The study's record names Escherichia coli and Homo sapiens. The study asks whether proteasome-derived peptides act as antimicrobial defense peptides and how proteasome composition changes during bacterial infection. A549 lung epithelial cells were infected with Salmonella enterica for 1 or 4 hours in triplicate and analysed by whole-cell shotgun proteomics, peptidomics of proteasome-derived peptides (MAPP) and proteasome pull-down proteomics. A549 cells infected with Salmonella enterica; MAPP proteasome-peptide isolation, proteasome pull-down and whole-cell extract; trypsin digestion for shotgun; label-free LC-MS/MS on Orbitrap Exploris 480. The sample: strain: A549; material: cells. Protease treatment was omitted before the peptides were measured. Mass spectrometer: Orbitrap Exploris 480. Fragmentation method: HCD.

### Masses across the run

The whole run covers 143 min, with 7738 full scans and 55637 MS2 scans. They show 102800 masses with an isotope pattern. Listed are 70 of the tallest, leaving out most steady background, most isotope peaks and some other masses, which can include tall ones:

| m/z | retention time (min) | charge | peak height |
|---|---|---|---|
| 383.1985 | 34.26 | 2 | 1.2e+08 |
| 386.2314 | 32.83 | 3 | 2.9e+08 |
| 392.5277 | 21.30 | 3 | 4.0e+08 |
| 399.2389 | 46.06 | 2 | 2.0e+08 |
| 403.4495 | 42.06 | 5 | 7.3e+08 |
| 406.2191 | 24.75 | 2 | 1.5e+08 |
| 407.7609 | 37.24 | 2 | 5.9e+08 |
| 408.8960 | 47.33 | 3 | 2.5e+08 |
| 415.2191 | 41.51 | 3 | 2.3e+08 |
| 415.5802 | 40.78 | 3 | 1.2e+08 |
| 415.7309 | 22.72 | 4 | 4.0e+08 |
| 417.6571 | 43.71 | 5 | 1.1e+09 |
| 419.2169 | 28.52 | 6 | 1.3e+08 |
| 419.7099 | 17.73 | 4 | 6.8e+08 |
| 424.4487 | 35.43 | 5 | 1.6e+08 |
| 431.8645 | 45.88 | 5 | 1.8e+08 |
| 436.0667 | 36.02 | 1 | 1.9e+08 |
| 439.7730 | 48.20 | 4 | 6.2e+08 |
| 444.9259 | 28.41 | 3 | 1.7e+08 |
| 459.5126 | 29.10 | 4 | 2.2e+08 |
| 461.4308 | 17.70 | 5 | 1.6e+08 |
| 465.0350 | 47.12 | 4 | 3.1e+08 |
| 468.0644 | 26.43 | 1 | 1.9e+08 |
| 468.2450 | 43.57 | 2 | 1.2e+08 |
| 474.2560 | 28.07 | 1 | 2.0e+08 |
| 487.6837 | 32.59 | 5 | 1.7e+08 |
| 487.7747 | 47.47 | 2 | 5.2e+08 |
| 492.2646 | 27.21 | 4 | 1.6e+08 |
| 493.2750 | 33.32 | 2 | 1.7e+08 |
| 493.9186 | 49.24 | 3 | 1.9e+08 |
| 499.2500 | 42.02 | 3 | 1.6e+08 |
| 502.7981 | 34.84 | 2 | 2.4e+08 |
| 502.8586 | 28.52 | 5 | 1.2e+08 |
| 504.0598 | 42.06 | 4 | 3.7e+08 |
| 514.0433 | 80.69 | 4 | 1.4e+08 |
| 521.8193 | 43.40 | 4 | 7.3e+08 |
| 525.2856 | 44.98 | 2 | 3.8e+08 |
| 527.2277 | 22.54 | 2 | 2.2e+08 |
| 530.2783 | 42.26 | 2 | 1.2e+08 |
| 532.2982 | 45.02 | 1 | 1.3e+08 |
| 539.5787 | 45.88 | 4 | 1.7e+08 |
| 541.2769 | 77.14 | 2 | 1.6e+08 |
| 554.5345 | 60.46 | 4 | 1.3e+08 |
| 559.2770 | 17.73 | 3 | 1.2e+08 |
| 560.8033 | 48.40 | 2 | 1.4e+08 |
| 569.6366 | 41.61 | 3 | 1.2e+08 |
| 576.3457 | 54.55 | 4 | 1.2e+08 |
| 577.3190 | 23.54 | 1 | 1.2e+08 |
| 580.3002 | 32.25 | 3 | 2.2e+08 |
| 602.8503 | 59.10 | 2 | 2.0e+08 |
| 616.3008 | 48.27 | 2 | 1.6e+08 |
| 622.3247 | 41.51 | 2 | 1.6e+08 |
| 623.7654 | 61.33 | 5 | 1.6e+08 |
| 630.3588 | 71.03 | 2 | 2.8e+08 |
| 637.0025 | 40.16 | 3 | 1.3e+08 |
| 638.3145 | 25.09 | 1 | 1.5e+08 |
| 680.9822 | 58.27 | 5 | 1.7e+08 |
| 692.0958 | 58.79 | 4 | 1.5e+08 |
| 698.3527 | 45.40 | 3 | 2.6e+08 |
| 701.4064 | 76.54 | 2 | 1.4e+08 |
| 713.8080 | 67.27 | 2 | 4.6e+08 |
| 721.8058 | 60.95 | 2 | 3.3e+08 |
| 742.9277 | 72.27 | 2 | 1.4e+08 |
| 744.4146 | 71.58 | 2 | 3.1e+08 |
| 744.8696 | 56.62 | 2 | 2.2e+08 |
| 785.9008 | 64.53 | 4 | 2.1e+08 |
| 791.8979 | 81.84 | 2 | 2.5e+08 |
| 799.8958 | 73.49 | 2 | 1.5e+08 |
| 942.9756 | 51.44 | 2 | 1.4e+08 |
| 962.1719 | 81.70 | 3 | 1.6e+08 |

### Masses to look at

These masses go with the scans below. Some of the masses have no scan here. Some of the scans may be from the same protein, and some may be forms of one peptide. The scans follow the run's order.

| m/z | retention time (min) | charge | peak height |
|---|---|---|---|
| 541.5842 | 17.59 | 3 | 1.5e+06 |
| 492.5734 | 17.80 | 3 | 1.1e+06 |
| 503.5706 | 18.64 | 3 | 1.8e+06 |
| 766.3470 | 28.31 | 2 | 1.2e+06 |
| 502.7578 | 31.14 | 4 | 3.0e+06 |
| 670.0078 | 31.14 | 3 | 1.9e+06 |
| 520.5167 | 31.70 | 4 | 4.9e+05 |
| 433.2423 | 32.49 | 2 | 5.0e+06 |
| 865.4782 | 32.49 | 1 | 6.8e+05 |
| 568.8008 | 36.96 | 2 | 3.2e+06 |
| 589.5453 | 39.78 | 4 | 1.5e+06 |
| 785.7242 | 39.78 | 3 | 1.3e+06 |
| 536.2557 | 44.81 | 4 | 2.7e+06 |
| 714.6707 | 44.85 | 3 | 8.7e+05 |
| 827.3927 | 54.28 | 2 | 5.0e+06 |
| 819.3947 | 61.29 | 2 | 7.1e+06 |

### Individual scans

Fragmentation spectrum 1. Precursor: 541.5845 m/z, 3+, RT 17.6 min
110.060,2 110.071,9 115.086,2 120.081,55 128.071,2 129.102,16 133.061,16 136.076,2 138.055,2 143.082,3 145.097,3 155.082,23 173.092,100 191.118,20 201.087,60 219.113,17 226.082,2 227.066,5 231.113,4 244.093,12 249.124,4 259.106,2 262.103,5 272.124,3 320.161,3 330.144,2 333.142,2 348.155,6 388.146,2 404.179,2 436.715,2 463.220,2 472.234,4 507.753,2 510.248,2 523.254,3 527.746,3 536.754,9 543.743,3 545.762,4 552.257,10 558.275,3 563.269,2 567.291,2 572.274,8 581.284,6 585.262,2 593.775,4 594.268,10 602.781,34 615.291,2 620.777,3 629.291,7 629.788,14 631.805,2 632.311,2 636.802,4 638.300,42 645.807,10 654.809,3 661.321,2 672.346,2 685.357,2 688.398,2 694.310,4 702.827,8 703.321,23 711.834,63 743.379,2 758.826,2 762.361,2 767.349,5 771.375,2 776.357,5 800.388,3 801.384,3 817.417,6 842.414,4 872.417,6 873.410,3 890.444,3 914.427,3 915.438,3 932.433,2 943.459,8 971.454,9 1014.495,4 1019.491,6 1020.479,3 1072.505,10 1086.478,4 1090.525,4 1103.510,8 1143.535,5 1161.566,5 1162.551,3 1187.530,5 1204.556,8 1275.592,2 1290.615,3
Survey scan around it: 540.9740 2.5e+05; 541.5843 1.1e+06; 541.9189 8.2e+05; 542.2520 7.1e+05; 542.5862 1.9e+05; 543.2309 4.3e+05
Best candidate: AEFATGNDRKEAAEN, 99%
Protein: 14-3-3 protein epsilon (YWHAE, P62258)
Ions assigned:
ion	m/z
a2	173.092
y13++	711.834
b2	201.087
F immonium	120.081
y12++	638.300
y11++	602.781
y13-NH3++	703.321
int(FA-CO)	191.118
int(FA)	219.113
y1	133.061
y12-NH3++	629.788
y2-H2O	244.093
b12++	645.807
y10++	552.257
y11-NH3++	594.268
y13-H2O++	702.827
y11	1204.556
y10	1103.510
y12-H2O++	629.291
b3	348.155
y7	817.417
y14-H2O++	767.349
y2	262.103
y11-NH3	1187.530
y14++	776.357
b10	1090.525
y11-H2O++	593.775
b12-H2O++	636.802
y10-NH3	1086.478
b10++	545.762
y10-NH3++	543.743
b12	1290.615
int(EAA)	272.124
a3	320.161
y7-NH3	800.388
y8-H2O	914.427
int(AA)	143.082
b3-H2O	330.144
y3	333.142
y12	1275.592
int(AA-CO)	115.086
y8	932.433
int(TGND)	388.146
y4	404.179
y6	661.321

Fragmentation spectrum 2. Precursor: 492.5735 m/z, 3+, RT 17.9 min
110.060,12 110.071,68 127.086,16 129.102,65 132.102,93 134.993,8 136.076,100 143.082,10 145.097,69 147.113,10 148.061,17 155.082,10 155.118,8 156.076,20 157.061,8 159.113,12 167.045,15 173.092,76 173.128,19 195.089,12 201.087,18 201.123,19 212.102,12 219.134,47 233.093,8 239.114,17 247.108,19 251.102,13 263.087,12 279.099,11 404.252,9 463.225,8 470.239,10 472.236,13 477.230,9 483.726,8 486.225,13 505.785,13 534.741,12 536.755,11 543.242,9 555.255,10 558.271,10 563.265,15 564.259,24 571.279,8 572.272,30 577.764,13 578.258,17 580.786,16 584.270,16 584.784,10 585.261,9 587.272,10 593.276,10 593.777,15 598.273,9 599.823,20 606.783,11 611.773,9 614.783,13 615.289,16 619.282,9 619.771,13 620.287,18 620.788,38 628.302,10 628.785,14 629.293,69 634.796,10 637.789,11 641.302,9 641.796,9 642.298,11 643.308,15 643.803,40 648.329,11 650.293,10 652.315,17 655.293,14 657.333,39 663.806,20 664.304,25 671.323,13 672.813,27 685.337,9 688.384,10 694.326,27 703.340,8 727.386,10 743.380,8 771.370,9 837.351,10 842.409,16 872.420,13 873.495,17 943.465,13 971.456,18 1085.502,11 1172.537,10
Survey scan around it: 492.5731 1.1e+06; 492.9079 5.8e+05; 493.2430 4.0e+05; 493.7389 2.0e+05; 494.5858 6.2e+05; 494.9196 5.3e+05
Best candidate: ATGNDRKEAAENSL, 99%
Protein: 14-3-3 protein epsilon (YWHAE, P62258)
Ions assigned:
ion	m/z
y1	132.102
b2	173.092
a2	145.097
b12++	629.293
y2	219.134
y12-NH3++	643.803
b12-NH3++	620.788
b11++	572.272
b13++	672.813
y13-NH3++	694.326
b13-NH3++	664.304
b13-H2O++	663.806
y2-H2O	201.123
int(EA)	201.087
b12-H2O++	620.287
y12++	652.315
b6	615.289
b11-H2O++	563.265
y12-H2O++	643.308
b9++	472.236
b9	943.465
b8	872.420
b3-H2O	212.102
b2-H2O	155.082
y6-NH3	587.272
int(AA)	143.082
y10-NH3++	558.271
b9-H2O++	463.225
b7	743.380

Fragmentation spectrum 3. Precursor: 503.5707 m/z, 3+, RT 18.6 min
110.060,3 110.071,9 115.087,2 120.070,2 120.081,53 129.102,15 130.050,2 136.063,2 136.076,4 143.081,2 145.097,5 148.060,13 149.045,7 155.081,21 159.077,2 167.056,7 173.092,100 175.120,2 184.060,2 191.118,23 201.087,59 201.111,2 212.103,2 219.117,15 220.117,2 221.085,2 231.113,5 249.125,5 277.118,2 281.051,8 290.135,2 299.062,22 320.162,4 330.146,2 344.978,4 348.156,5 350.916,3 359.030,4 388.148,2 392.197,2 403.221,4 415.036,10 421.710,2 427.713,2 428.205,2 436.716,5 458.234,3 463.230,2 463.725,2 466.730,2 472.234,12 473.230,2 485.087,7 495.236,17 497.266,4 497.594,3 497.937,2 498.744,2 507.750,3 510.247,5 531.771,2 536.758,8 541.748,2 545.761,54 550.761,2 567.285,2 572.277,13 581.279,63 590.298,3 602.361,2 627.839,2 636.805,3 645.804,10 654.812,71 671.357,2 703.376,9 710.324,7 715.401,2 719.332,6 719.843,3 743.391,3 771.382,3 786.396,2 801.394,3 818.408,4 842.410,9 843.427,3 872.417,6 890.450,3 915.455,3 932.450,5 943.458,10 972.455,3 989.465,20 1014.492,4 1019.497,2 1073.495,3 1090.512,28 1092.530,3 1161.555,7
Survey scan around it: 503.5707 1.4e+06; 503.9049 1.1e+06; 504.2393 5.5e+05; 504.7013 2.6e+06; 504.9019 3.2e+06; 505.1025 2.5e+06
Against scan 1, the neutral mass is about 114.04 Da lighter. Shared peaks include that scan's b2, b3, b10, b10++ and b12++. Moved by the same mass: that scan's y2 to 148.060 (y1 here), y4 to 290.135 (y3 here), y7 to 703.376 (y6 here), y8 to 818.408 (y7 here), y10 to 989.465 (y9 here).
Best candidate: AEFATGNDRKEAAE, 99%
Protein: 14-3-3 protein epsilon (YWHAE, P62258)
Ions assigned:
ion	m/z
a2	173.092
y12++	654.812
y11++	581.279
b2	201.087
b10++	545.761
F immonium	120.081
b10	1090.512
y9	989.465
y9++	495.236
y1	148.060
y11-H2O++	572.277
b12++	645.804
y6	703.376
b10-H2O++	536.758
y13-H2O++	710.324
y11	1161.555
y13++	719.332
b3	348.156
int(EF-CO)	249.125
y8	932.450
a3	320.162
y7	818.408
b12-H2O++	636.805
y9-NH3	972.455
b10-NH3	1073.495
int(AA)	143.081
b3-H2O	330.146
int(AA-CO)	115.087
int(TGND)	388.148
y1-H2O	130.050
y3	290.135
int(EF)	277.118
y8++	466.730
int(TG)	159.077

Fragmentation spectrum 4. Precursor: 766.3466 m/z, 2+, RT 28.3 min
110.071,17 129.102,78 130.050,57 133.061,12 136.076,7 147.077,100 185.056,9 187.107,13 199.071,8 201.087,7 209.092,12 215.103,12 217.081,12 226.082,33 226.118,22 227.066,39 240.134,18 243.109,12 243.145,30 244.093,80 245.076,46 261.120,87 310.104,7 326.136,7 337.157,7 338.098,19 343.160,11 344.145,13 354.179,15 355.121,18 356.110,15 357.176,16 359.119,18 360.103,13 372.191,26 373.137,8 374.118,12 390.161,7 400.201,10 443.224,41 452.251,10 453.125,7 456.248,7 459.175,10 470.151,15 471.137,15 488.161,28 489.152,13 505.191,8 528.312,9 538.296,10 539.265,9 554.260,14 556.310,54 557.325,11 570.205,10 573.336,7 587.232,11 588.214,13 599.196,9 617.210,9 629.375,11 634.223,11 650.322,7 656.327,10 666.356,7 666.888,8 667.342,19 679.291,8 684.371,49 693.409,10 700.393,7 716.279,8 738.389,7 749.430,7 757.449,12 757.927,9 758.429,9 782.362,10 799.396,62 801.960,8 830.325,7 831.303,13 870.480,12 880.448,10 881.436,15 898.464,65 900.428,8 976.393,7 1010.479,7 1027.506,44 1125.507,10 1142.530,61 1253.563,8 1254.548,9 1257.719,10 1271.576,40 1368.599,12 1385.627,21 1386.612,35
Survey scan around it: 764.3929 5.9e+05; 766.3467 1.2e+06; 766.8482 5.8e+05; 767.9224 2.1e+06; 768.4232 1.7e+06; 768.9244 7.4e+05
Best candidate: NKEALQDVEDENQ, 99%
Protein: 14-3-3 protein epsilon (YWHAE, P62258)
Ions assigned:
ion	m/z
y1	147.077
y2	261.120
y2-NH3	244.093
b8	898.464
b7	799.396
b10	1142.530
y1-NH3	130.050
b5	556.310
b6	684.371
int(ED)	245.076
b9	1027.506
b4	443.224
b11	1271.576
int(ED-H2O)	227.066
b2	243.145
y4-NH3	488.161
b3	372.191
b2-NH3	226.118
b12	1385.627
b6-NH3	667.342
int(DEN)	359.119
int(LQD)	357.176
int(EDE-H2O)	356.110
b3-H2O	354.179
b8-NH3	881.436
int(DVE)	344.145
int(DV-CO)	187.107
y7-NH3	831.303
int(ED-CO)	217.081
int(EDE)	374.118
b12-NH3	1368.599
y2-H2O	243.109
int(DV)	215.103
int(QDV)	343.160
b10-NH3	1125.507
b7-NH3	782.362
int(DVED)	459.175
b7++	400.201
b5-H2O	538.296
b8-H2O	880.448
a5	528.312
b11-NH3	1254.548
y5-NH3	617.210
y4	505.191
y6-NH3	716.279
b11-H2O	1253.563
y3-NH3	373.137
y8	976.393
b9-NH3	1010.479
int(DVE-H2O)	326.136
y7-H2O	830.325
int(EA)	201.087
y3	390.161
int(LQDV)	456.248
b6-H2O	666.356

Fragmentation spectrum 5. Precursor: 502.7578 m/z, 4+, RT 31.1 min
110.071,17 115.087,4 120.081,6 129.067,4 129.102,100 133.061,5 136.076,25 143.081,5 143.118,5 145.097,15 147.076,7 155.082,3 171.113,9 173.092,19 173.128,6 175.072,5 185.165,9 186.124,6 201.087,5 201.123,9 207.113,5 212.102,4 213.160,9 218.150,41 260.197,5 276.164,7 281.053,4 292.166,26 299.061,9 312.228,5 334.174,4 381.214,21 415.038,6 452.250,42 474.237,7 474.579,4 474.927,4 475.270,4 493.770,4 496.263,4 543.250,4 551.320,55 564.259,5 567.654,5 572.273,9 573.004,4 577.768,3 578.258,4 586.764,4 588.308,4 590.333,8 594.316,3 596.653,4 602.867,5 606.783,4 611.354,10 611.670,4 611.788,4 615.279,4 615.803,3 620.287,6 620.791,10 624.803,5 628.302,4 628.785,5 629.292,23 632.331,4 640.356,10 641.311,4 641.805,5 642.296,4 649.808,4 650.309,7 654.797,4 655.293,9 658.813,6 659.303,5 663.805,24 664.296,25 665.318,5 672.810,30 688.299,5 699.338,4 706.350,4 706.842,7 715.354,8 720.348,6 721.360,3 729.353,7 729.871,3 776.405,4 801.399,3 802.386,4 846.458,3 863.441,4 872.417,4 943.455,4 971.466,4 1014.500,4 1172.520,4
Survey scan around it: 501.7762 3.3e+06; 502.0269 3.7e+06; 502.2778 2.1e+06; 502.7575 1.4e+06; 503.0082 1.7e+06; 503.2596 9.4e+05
Against scan 2, this peptide measures about 532.30 Da heavier. The peaks in common include that scan's b2, b6, b8, b9, b11++, b12++ and b13++.
Best candidate: ATGNDRKEAAENSLVAYKA, 99%
Protein: 14-3-3 protein epsilon (YWHAE, P62258)
Ions assigned:
ion	m/z
y5	551.320
y4	452.250
y2	218.150
b13++	672.810
int(YK)	292.166
Y immonium	136.076
b13-NH3++	664.296
b13-H2O++	663.805
b12++	629.292
y3	381.214
b2	173.092
a2	145.097
int(VA)	171.113
int(LV)	213.160
b11++	572.273
y2-NH3	201.123
int(LV-CO)	185.165
b14++	729.353
y5++	276.164
b12-H2O++	620.287
b14-H2O++	720.348
int(AA)	143.081
int(VA-CO)	143.118
int(EA)	201.087
y12-NH3++	624.803
b6	615.279
b8	872.417
b9	943.455
b10	1014.500
int(VAY)	334.174
int(AA-CO)	115.087
b3-H2O	212.102
b2-H2O	155.082

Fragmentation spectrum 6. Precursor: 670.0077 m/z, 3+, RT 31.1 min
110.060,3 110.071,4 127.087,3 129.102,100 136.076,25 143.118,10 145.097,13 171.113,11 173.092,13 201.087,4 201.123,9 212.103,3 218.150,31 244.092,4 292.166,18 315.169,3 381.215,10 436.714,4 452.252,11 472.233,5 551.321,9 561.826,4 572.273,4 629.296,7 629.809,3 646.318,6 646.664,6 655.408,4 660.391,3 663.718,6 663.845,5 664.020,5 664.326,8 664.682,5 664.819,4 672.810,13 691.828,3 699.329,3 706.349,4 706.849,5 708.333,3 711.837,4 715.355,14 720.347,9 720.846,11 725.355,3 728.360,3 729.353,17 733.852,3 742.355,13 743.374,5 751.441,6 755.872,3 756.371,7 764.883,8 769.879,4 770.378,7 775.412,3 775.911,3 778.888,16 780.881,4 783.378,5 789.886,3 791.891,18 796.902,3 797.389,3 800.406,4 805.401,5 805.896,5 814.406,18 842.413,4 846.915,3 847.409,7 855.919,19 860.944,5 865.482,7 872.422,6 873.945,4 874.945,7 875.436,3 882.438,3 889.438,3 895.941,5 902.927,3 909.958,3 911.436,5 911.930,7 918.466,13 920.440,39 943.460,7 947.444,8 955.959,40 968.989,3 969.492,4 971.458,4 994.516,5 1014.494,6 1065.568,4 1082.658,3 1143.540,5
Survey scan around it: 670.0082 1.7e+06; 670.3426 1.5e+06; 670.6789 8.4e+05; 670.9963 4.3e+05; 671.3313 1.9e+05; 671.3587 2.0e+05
The same neutral mass as scan 5, in a different charge state and at about the same time. Shared peaks include scan 5's b11++, b12++, b13++, b14++, y2, y3, y4 and y5.
Best candidate: ATGNDRKEAAENSLVAYKA, 99%
Protein: 14-3-3 protein epsilon (YWHAE, P62258)
Ions assigned:
ion	m/z
y2	218.150
Y immonium	136.076
int(YK)	292.166
b16++	814.406
b14++	729.353
b15++	778.888
b2	173.092
a2	145.097
y17++	918.466
b13++	672.810
y4	452.252
int(VA)	171.113
b14-NH3++	720.846
int(VA-CO)	143.118
y3	381.215
y2-NH3	201.123
y5	551.321
b14-H2O++	720.347
parent-NH3+++	664.326
b9	943.460
y8	865.482
b12++	629.296
b15-NH3++	770.378
y7	751.441
b8	872.422
b10	1014.494
b7	743.374
b16-NH3++	805.896
b17++	895.941
y9	994.516
b16-H2O++	805.401
b11	1143.540
b9++	472.233
b15-H2O++	769.879
y18++ M+1	969.492
b11++	572.273
b8++	436.714
int(EA)	201.087
y10	1065.568
int(EN)	244.092
y18++	968.989
y17-NH3++	909.958
b3-H2O	212.103
int(NSL)	315.169

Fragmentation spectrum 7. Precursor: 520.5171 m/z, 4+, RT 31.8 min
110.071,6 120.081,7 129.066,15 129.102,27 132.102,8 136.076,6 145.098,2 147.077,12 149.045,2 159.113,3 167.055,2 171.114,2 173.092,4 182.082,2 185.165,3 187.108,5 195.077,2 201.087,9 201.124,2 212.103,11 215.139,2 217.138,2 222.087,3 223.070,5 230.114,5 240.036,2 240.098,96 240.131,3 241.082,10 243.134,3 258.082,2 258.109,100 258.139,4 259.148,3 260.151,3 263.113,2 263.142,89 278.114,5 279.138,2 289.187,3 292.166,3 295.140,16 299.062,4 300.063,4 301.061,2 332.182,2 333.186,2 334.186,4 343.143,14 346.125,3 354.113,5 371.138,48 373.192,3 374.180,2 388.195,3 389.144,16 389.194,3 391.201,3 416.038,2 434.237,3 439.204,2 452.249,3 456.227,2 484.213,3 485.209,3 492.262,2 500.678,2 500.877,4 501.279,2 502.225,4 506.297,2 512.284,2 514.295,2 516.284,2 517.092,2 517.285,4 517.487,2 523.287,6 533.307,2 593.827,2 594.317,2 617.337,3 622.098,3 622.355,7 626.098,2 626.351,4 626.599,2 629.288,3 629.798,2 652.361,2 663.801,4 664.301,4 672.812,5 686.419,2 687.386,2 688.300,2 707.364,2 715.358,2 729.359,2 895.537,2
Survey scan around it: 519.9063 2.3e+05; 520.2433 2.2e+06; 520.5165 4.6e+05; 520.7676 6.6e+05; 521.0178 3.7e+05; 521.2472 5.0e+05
Relative to scan 5, the neutral mass is about 71.04 Da heavier. Recurring here: that scan's b2, b12++, b13++ and b14++. Shifted by that mass: scan 5's y2 to 289.187 (y3 here), y3 to 452.249 (y4 here), y4 to 523.287 (y5 here), y5 to 622.355 (y6 here).
Best candidate: ATGNDRKEAAENSLVAYKAA, 90%
Protein: 14-3-3 protein epsilon (YWHAE, P62258)
Ions assigned:
ion	m/z
b3-H2O	212.103
y6	622.355
Y immonium	136.076
y5	523.287
b13++	672.812
b3	230.114
b13-NH3++	664.301
b13-H2O++	663.801
b2	173.092
b12++	629.288
y3	289.187
y4	452.249
y4-H2O	434.237
y3++	145.098
b14++	729.359

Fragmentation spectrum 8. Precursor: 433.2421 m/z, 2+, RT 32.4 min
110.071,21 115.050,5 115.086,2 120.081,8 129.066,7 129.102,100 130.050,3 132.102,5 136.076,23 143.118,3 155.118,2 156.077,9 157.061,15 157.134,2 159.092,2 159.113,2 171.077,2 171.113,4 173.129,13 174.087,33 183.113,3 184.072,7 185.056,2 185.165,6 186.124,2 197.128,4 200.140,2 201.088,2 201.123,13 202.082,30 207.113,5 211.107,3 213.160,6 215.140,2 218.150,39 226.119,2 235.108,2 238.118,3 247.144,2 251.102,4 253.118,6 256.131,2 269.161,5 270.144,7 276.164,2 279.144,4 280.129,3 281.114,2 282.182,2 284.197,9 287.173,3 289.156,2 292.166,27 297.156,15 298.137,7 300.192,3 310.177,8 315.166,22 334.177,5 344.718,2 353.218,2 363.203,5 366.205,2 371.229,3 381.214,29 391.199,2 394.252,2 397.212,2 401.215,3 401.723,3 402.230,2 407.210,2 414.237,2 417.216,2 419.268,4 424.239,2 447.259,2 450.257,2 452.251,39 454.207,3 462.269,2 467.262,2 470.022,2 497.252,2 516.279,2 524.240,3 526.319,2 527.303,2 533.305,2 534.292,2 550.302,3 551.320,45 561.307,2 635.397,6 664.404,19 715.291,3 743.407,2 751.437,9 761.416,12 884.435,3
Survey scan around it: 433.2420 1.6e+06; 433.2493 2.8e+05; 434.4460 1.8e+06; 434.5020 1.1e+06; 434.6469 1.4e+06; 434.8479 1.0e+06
Relative to scan 6, this peptide measures about 1142.53 Da lighter. The peaks in common include that scan's y2, y3, y4, y5 and y7.
Best candidate: NSLVAYKA, 99%
Protein: 14-3-3 protein epsilon (YWHAE, P62258)
Ions assigned:
ion	m/z
y5	551.320
y2	218.150
y4	452.251
a2	174.087
b2	202.082
y3	381.214
int(YK)	292.166
Y immonium	136.076
b3	315.166
y6	664.404
b3-H2O	297.156
y2-NH3	201.123
y7	751.437
int(LVA)	284.197
b2-H2O	184.072
b3-NH3	298.137
int(LV-CO)	185.165
int(LV)	213.160
int(AY-CO)	207.113
y3-H2O	363.203
int(VAY)	334.177
int(VA)	171.113
a3	287.173
int(VA-CO)	143.118
int(SLV)	300.192
int(SLVA)	371.229
parent-H2O++	424.239
b4	414.237
int(LVAY)	447.259
b5-H2O	467.262
y5++	276.164
b4-NH3	397.212
int(AY)	235.108
int(SLV-H2O)	282.182
y5-NH3	534.292
b2-NH3	185.056
int(VAYK)	462.269
y2-H2O	200.140

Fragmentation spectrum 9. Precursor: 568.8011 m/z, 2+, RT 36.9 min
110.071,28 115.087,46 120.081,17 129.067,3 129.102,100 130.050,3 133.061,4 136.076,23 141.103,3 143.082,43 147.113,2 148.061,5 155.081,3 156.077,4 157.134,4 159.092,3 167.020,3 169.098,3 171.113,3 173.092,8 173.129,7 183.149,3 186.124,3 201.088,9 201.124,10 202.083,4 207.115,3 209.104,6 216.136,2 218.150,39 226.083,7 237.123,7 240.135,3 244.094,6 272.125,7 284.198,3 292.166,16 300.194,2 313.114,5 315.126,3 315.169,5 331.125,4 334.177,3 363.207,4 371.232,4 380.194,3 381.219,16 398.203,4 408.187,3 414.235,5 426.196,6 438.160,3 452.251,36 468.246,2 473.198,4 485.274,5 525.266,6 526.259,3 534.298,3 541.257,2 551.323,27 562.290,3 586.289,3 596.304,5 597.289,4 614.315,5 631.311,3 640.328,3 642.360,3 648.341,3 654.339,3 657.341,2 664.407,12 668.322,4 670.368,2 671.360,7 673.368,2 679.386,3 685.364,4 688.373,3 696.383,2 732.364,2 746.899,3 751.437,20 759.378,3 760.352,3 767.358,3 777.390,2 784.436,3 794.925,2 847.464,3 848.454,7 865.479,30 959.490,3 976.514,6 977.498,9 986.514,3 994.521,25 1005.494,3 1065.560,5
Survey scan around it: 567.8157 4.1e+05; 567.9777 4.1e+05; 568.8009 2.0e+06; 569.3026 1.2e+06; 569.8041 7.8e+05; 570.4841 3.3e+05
Against scan 8, the neutral mass is about 271.12 Da heavier. Shared peaks include that scan's y2, y3, y4, y5, y6 and y7. Moved by the same mass: that scan's b2 to 473.198 (b5 here), b3 to 586.289 (b6 here).
Best candidate: AAENSLVAYKA, 99%
Protein: 14-3-3 protein epsilon (YWHAE, P62258)
Ions assigned:
ion	m/z
a2	115.087
b2	143.082
y2	218.150
y4	452.251
y8	865.479
y5	551.323
y9	994.521
Y immonium	136.076
y7	751.437
y3	381.219
int(YK)	292.166
y6	664.407
y2-NH3	201.124
int(AE)	201.088
y9-NH3	977.498
int(AE-CO)	173.092
b3	272.125
int(EN-H2O)	226.083
y8-NH3	848.454
y9-H2O	976.514
int(EN)	244.094
int(ENS-H2O)	313.114
int(NSL)	315.169
int(NSLV)	414.235
y10	1065.560
int(NS)	202.083
b5	473.198
b7-NH3	668.322
int(SLVA)	371.232
int(ENS)	331.125
b6	586.289
y8-H2O	847.464
int(VAY)	334.177
int(VA)	171.113
y5-NH3	534.298
int(LVA)	284.198
int(SLV)	300.194

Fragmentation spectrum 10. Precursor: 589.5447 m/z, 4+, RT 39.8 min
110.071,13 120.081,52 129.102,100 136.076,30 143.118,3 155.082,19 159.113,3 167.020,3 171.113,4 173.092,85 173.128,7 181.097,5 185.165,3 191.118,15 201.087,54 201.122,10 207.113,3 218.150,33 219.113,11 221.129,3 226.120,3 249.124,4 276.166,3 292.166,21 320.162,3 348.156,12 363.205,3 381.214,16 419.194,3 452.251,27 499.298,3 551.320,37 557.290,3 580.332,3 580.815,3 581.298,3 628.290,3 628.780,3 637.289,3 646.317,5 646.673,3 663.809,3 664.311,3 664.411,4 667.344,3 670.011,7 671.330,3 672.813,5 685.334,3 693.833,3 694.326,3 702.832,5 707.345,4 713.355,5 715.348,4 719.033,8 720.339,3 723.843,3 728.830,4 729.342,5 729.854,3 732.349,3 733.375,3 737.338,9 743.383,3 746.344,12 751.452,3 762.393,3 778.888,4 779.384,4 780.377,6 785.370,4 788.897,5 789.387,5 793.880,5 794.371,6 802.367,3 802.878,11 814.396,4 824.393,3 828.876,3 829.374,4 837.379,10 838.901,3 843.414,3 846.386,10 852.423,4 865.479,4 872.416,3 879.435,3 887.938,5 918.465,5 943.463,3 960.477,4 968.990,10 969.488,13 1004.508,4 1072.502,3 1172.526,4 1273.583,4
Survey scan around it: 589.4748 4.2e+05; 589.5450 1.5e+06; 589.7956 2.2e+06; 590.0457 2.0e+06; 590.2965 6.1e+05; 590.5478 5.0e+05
Compared with scan 5, the neutral mass is about 347.15 Da heavier. The peaks in common include scan 5's y2, y3, y4, y5 and y5++. Shifted by that mass, divided by the ion's charge: scan 5's b12++ to 802.878 (b15++ here), b13++ to 846.386 (b16++ here).
Best candidate: AEFATGNDRKEAAENSLVAYKA, 99%
Protein: 14-3-3 protein epsilon (YWHAE, P62258)
Ions assigned:
ion	m/z
a2	173.092
b2	201.087
F immonium	120.081
y5	551.320
y2	218.150
Y immonium	136.076
y4	452.251
int(YK)	292.166
y3	381.214
int(FA-CO)	191.118
y18++ M+1	969.488
b3	348.156
b15++	802.878
int(FA)	219.113
b16-H2O++	837.379
b16++	846.386
y18++	968.990
y2-NH3	201.122
b14-NH3++	737.338
y20+++	719.033
y19+++	670.011
y17++	918.465
b13-NH3++	672.813
y6	664.411
int(VA)	171.113
y19++	1004.508
y8	865.479
y18-NH3++	960.477
b12-NH3	1273.583
b18-H2O++	943.463
b12-NH3++	637.289
int(VA-CO)	143.118
b4	419.194
y3-H2O	363.205
a3	320.162
y5++	276.166

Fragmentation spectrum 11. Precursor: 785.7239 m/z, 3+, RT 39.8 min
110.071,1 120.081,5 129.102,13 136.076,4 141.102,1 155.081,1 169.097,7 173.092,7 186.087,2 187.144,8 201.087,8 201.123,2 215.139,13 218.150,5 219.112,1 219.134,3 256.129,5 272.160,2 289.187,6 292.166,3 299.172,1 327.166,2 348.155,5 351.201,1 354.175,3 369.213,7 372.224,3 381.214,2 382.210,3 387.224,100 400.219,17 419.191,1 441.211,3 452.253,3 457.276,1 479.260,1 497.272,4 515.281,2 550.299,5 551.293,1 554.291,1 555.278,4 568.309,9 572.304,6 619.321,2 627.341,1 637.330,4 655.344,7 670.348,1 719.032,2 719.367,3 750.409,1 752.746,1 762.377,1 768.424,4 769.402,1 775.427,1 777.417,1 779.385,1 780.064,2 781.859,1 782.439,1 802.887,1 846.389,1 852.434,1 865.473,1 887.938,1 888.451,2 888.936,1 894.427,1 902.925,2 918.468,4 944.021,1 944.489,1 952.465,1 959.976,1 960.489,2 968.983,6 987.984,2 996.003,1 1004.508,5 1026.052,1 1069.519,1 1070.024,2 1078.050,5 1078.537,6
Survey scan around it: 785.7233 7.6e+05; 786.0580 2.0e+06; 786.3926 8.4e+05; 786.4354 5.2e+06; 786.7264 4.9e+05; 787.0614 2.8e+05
Same neutral mass as scan 10, in a different charge state and at about the same time. The peaks in common include scan 10's y2, y3, y4, y8, y17++, y18++, y19++ and y20+++.
Best candidate: AEFATGNDRKEAAENSLVAYKA, 99%
Protein: 14-3-3 protein epsilon (YWHAE, P62258)
Ions assigned:
ion	m/z
int(KEAA)	400.219
b2	201.087
a2	173.092
y18++	968.983
y20++	1078.050
F immonium	120.081
y19++	1004.508
y2	218.150
b3	348.155
Y immonium	136.076
y17++	918.468
y20+++ M+1	719.367
y4	452.253
b19++	987.984
y3	381.214
y20+++	719.032
y2-NH3	201.123
b17++	902.925
y18-NH3++	960.489
b20++ M+1	1070.024
y14++	775.427
y19-NH3++	996.003
b16++	846.389
b18++	952.465
y18-H2O++	959.976
b17-NH3++	894.427
y8	865.473
b4	419.191
b20++	1069.519

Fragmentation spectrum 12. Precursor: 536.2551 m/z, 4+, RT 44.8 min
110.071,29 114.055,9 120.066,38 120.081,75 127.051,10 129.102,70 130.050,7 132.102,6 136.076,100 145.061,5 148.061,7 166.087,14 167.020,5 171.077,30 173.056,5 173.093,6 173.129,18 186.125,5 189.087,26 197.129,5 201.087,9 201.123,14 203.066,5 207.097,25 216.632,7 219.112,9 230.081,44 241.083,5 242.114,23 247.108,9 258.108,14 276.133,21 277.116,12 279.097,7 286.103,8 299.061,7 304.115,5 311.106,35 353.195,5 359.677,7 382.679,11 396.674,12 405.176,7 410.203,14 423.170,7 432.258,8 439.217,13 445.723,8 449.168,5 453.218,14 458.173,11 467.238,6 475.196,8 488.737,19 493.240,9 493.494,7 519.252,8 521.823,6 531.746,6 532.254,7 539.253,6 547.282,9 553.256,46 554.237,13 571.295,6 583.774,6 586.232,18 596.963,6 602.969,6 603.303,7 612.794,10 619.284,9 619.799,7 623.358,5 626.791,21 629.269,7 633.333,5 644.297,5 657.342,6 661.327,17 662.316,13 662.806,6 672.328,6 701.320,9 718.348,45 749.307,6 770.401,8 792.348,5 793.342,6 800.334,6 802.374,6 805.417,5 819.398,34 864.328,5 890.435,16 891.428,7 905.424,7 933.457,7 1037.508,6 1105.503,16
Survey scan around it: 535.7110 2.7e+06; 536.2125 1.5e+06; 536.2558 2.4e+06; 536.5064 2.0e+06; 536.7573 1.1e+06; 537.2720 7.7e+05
Best candidate: GDYHRYLAEFATGNDRKE, 99%
Protein: 14-3-3 protein epsilon (YWHAE, P62258)
Ions assigned:
ion	m/z
Y immonium	136.076
F immonium	120.081
b9++	553.256
y6	718.348
y7	819.398
H immonium	110.071
b10++	626.791
b8++	488.737
y5	661.327
y8	890.435
b9	1105.503
b7++	453.218
y7++	410.203
b11++	662.316
b6++	396.674
y4	547.282
y6-NH3	701.320
int(AE)	201.087
int(FA)	219.112
y3	432.258
y9++	519.252
y8++	445.723
b7	905.424
y15+++ M+1	603.303
y1	148.061
y1-H2O	130.050
y6++	359.677
int(DY)	279.097
y3++	216.632
y10++	583.774
int(AT)	173.093
parent-H2O++++	531.746
y7-NH3	802.374
y9	1037.508
y15+++	602.969
y5-NH3	644.297
b6	792.348
a2	145.061
b2	173.056

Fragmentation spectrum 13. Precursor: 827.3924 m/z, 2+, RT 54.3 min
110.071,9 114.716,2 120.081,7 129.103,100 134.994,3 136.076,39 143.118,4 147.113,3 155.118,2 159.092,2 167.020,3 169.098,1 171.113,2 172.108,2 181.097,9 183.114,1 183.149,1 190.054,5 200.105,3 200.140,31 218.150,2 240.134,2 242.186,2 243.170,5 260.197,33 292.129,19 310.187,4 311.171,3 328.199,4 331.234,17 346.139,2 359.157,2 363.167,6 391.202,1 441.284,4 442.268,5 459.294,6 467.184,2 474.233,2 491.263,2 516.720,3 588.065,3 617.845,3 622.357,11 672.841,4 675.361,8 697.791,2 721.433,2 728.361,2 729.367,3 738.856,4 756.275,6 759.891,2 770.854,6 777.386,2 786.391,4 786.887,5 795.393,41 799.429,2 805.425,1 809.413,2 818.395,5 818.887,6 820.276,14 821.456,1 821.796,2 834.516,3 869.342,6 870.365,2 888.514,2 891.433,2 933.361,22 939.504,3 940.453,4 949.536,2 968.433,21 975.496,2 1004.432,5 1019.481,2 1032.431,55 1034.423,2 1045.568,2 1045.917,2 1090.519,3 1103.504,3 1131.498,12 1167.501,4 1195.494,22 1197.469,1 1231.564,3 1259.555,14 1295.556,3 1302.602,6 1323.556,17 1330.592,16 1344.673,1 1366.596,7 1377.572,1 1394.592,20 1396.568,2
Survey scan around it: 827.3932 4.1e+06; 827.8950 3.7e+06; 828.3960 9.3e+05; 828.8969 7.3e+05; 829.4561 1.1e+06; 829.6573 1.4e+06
Best candidate: [Acetyl]-M[Oxidation]DDREDLVYQAKL, 99%
Protein: 14-3-3 protein epsilon (YWHAE, P62258)
Ions assigned:
ion	m/z
b8	1032.431
parent-CH4SO++	795.393
Y immonium	136.076
y2	260.197
b9	1195.494
b7	933.361
b8-CH4SO	968.433
b11	1394.592
b10	1323.556
y3	331.234
b11-CH4SO	1330.592
b10-CH4SO	1259.555
b6	820.276
b9-CH4SO	1131.498
y5	622.357
y11++	675.361
a11	1366.596
int(YQA)	363.167
parent-NH3++	818.887
y4	459.294
parent-H2O++	818.395
a8	1004.432
y2-NH3	243.170
y4-NH3	442.268
b1	190.054
a9	1167.501
int(QAK)	328.199
y4-H2O	441.284
a10	1295.556
y10++	617.845
y7	834.516
b8++	516.720
int(YQAK)	491.263
y2-H2O	242.186
b7++	467.184
y8	949.536
b11-NH3	1377.572

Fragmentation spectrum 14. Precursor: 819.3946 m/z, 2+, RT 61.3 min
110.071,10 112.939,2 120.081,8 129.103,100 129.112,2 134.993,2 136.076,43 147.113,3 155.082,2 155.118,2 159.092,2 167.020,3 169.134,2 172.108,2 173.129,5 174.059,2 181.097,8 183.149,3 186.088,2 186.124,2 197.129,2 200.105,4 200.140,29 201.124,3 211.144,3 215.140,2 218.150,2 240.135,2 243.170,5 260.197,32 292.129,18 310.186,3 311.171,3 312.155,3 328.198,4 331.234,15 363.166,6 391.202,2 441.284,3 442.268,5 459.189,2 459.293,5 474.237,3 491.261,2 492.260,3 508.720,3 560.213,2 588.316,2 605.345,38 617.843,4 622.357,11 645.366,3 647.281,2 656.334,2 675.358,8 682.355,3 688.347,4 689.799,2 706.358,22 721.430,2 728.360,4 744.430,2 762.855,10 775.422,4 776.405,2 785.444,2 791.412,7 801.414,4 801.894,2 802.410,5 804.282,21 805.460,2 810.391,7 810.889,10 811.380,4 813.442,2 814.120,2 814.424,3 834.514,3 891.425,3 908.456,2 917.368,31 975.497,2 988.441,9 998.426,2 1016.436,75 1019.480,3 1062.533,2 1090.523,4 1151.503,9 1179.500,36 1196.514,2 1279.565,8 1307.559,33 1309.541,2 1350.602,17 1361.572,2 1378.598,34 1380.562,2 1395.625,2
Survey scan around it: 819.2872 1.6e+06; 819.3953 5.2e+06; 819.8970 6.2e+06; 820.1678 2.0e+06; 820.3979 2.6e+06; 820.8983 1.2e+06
Compared with scan 13, this peptide measures about 16.00 Da lighter. The peaks in common include scan 13's y2, y3, y4, y5, y7, y10++ and y11++. Moved by the same mass, divided by the ion's charge: scan 13's b1 to 174.059, b6 to 804.282, b7 to 917.368, b7++ to 459.189, b8 to 1016.436.
Best candidate: [Acetyl]-MDDREDLVYQAKL, 99%
Protein: 14-3-3 protein epsilon (YWHAE, P62258)
Ions assigned:
ion	m/z
b8	1016.436
Y immonium	136.076
b9	1179.500
b11	1378.598
b10	1307.559
y2	260.197
b7	917.368
int(AK)	200.140
b6	804.282
int(YQ)	292.129
a11	1350.602
y3	331.234
y5	622.357
parent-NH3++	810.889
a8	988.441
a9	1151.503
a10	1279.565
y11++	675.358
parent-H2O++	810.391
int(YQA)	363.166
y4	459.293
y4-NH3	442.268
y2-NH3	243.170
int(QA)	200.105
y10++	617.843
int(QAK)	328.198
y4-H2O	441.284
b8++	508.720
y7	834.514
y6	721.430
b11++	689.799
b11-NH3	1361.572
int(YQAK)	491.261
int(QA-CO)	172.108
b4	560.213
b1	174.059
b8-H2O	998.426
b7++	459.189

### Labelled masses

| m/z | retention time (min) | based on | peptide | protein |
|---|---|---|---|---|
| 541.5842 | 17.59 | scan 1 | AEFATGNDRKEAAEN | YWHAE |
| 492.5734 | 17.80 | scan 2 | ATGNDRKEAAENSL | YWHAE |
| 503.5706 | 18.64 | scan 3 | AEFATGNDRKEAAE | YWHAE |
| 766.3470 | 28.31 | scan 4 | NKEALQDVEDENQ | YWHAE |
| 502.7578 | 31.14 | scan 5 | ATGNDRKEAAENSLVAYKA | YWHAE |
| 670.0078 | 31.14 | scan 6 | ATGNDRKEAAENSLVAYKA | YWHAE |
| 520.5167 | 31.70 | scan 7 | ATGNDRKEAAENSLVAYKAA | YWHAE |
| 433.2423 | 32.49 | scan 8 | NSLVAYKA | YWHAE |
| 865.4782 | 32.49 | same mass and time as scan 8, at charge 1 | NSLVAYKA | YWHAE |
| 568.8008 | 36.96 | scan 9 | AAENSLVAYKA | YWHAE |
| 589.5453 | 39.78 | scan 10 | AEFATGNDRKEAAENSLVAYKA | YWHAE |
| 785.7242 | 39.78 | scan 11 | AEFATGNDRKEAAENSLVAYKA | YWHAE |
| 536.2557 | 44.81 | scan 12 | GDYHRYLAEFATGNDRKE | YWHAE |
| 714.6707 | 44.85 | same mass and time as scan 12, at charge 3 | GDYHRYLAEFATGNDRKE | YWHAE |
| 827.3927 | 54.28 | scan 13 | [Acetyl]-M[Oxidation]DDREDLVYQAKL | YWHAE |
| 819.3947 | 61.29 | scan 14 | [Acetyl]-MDDREDLVYQAKL | YWHAE |

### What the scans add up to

- Scans 1, 2, 3, 4, 5, 6, 7, 8, 9, 10, 11, 12, 13 and 14: 11 peptides of 14-3-3 protein epsilon (YWHAE, P62258). These scans cover residues 1-13, 126-155 and 243-255 of its 255 residues.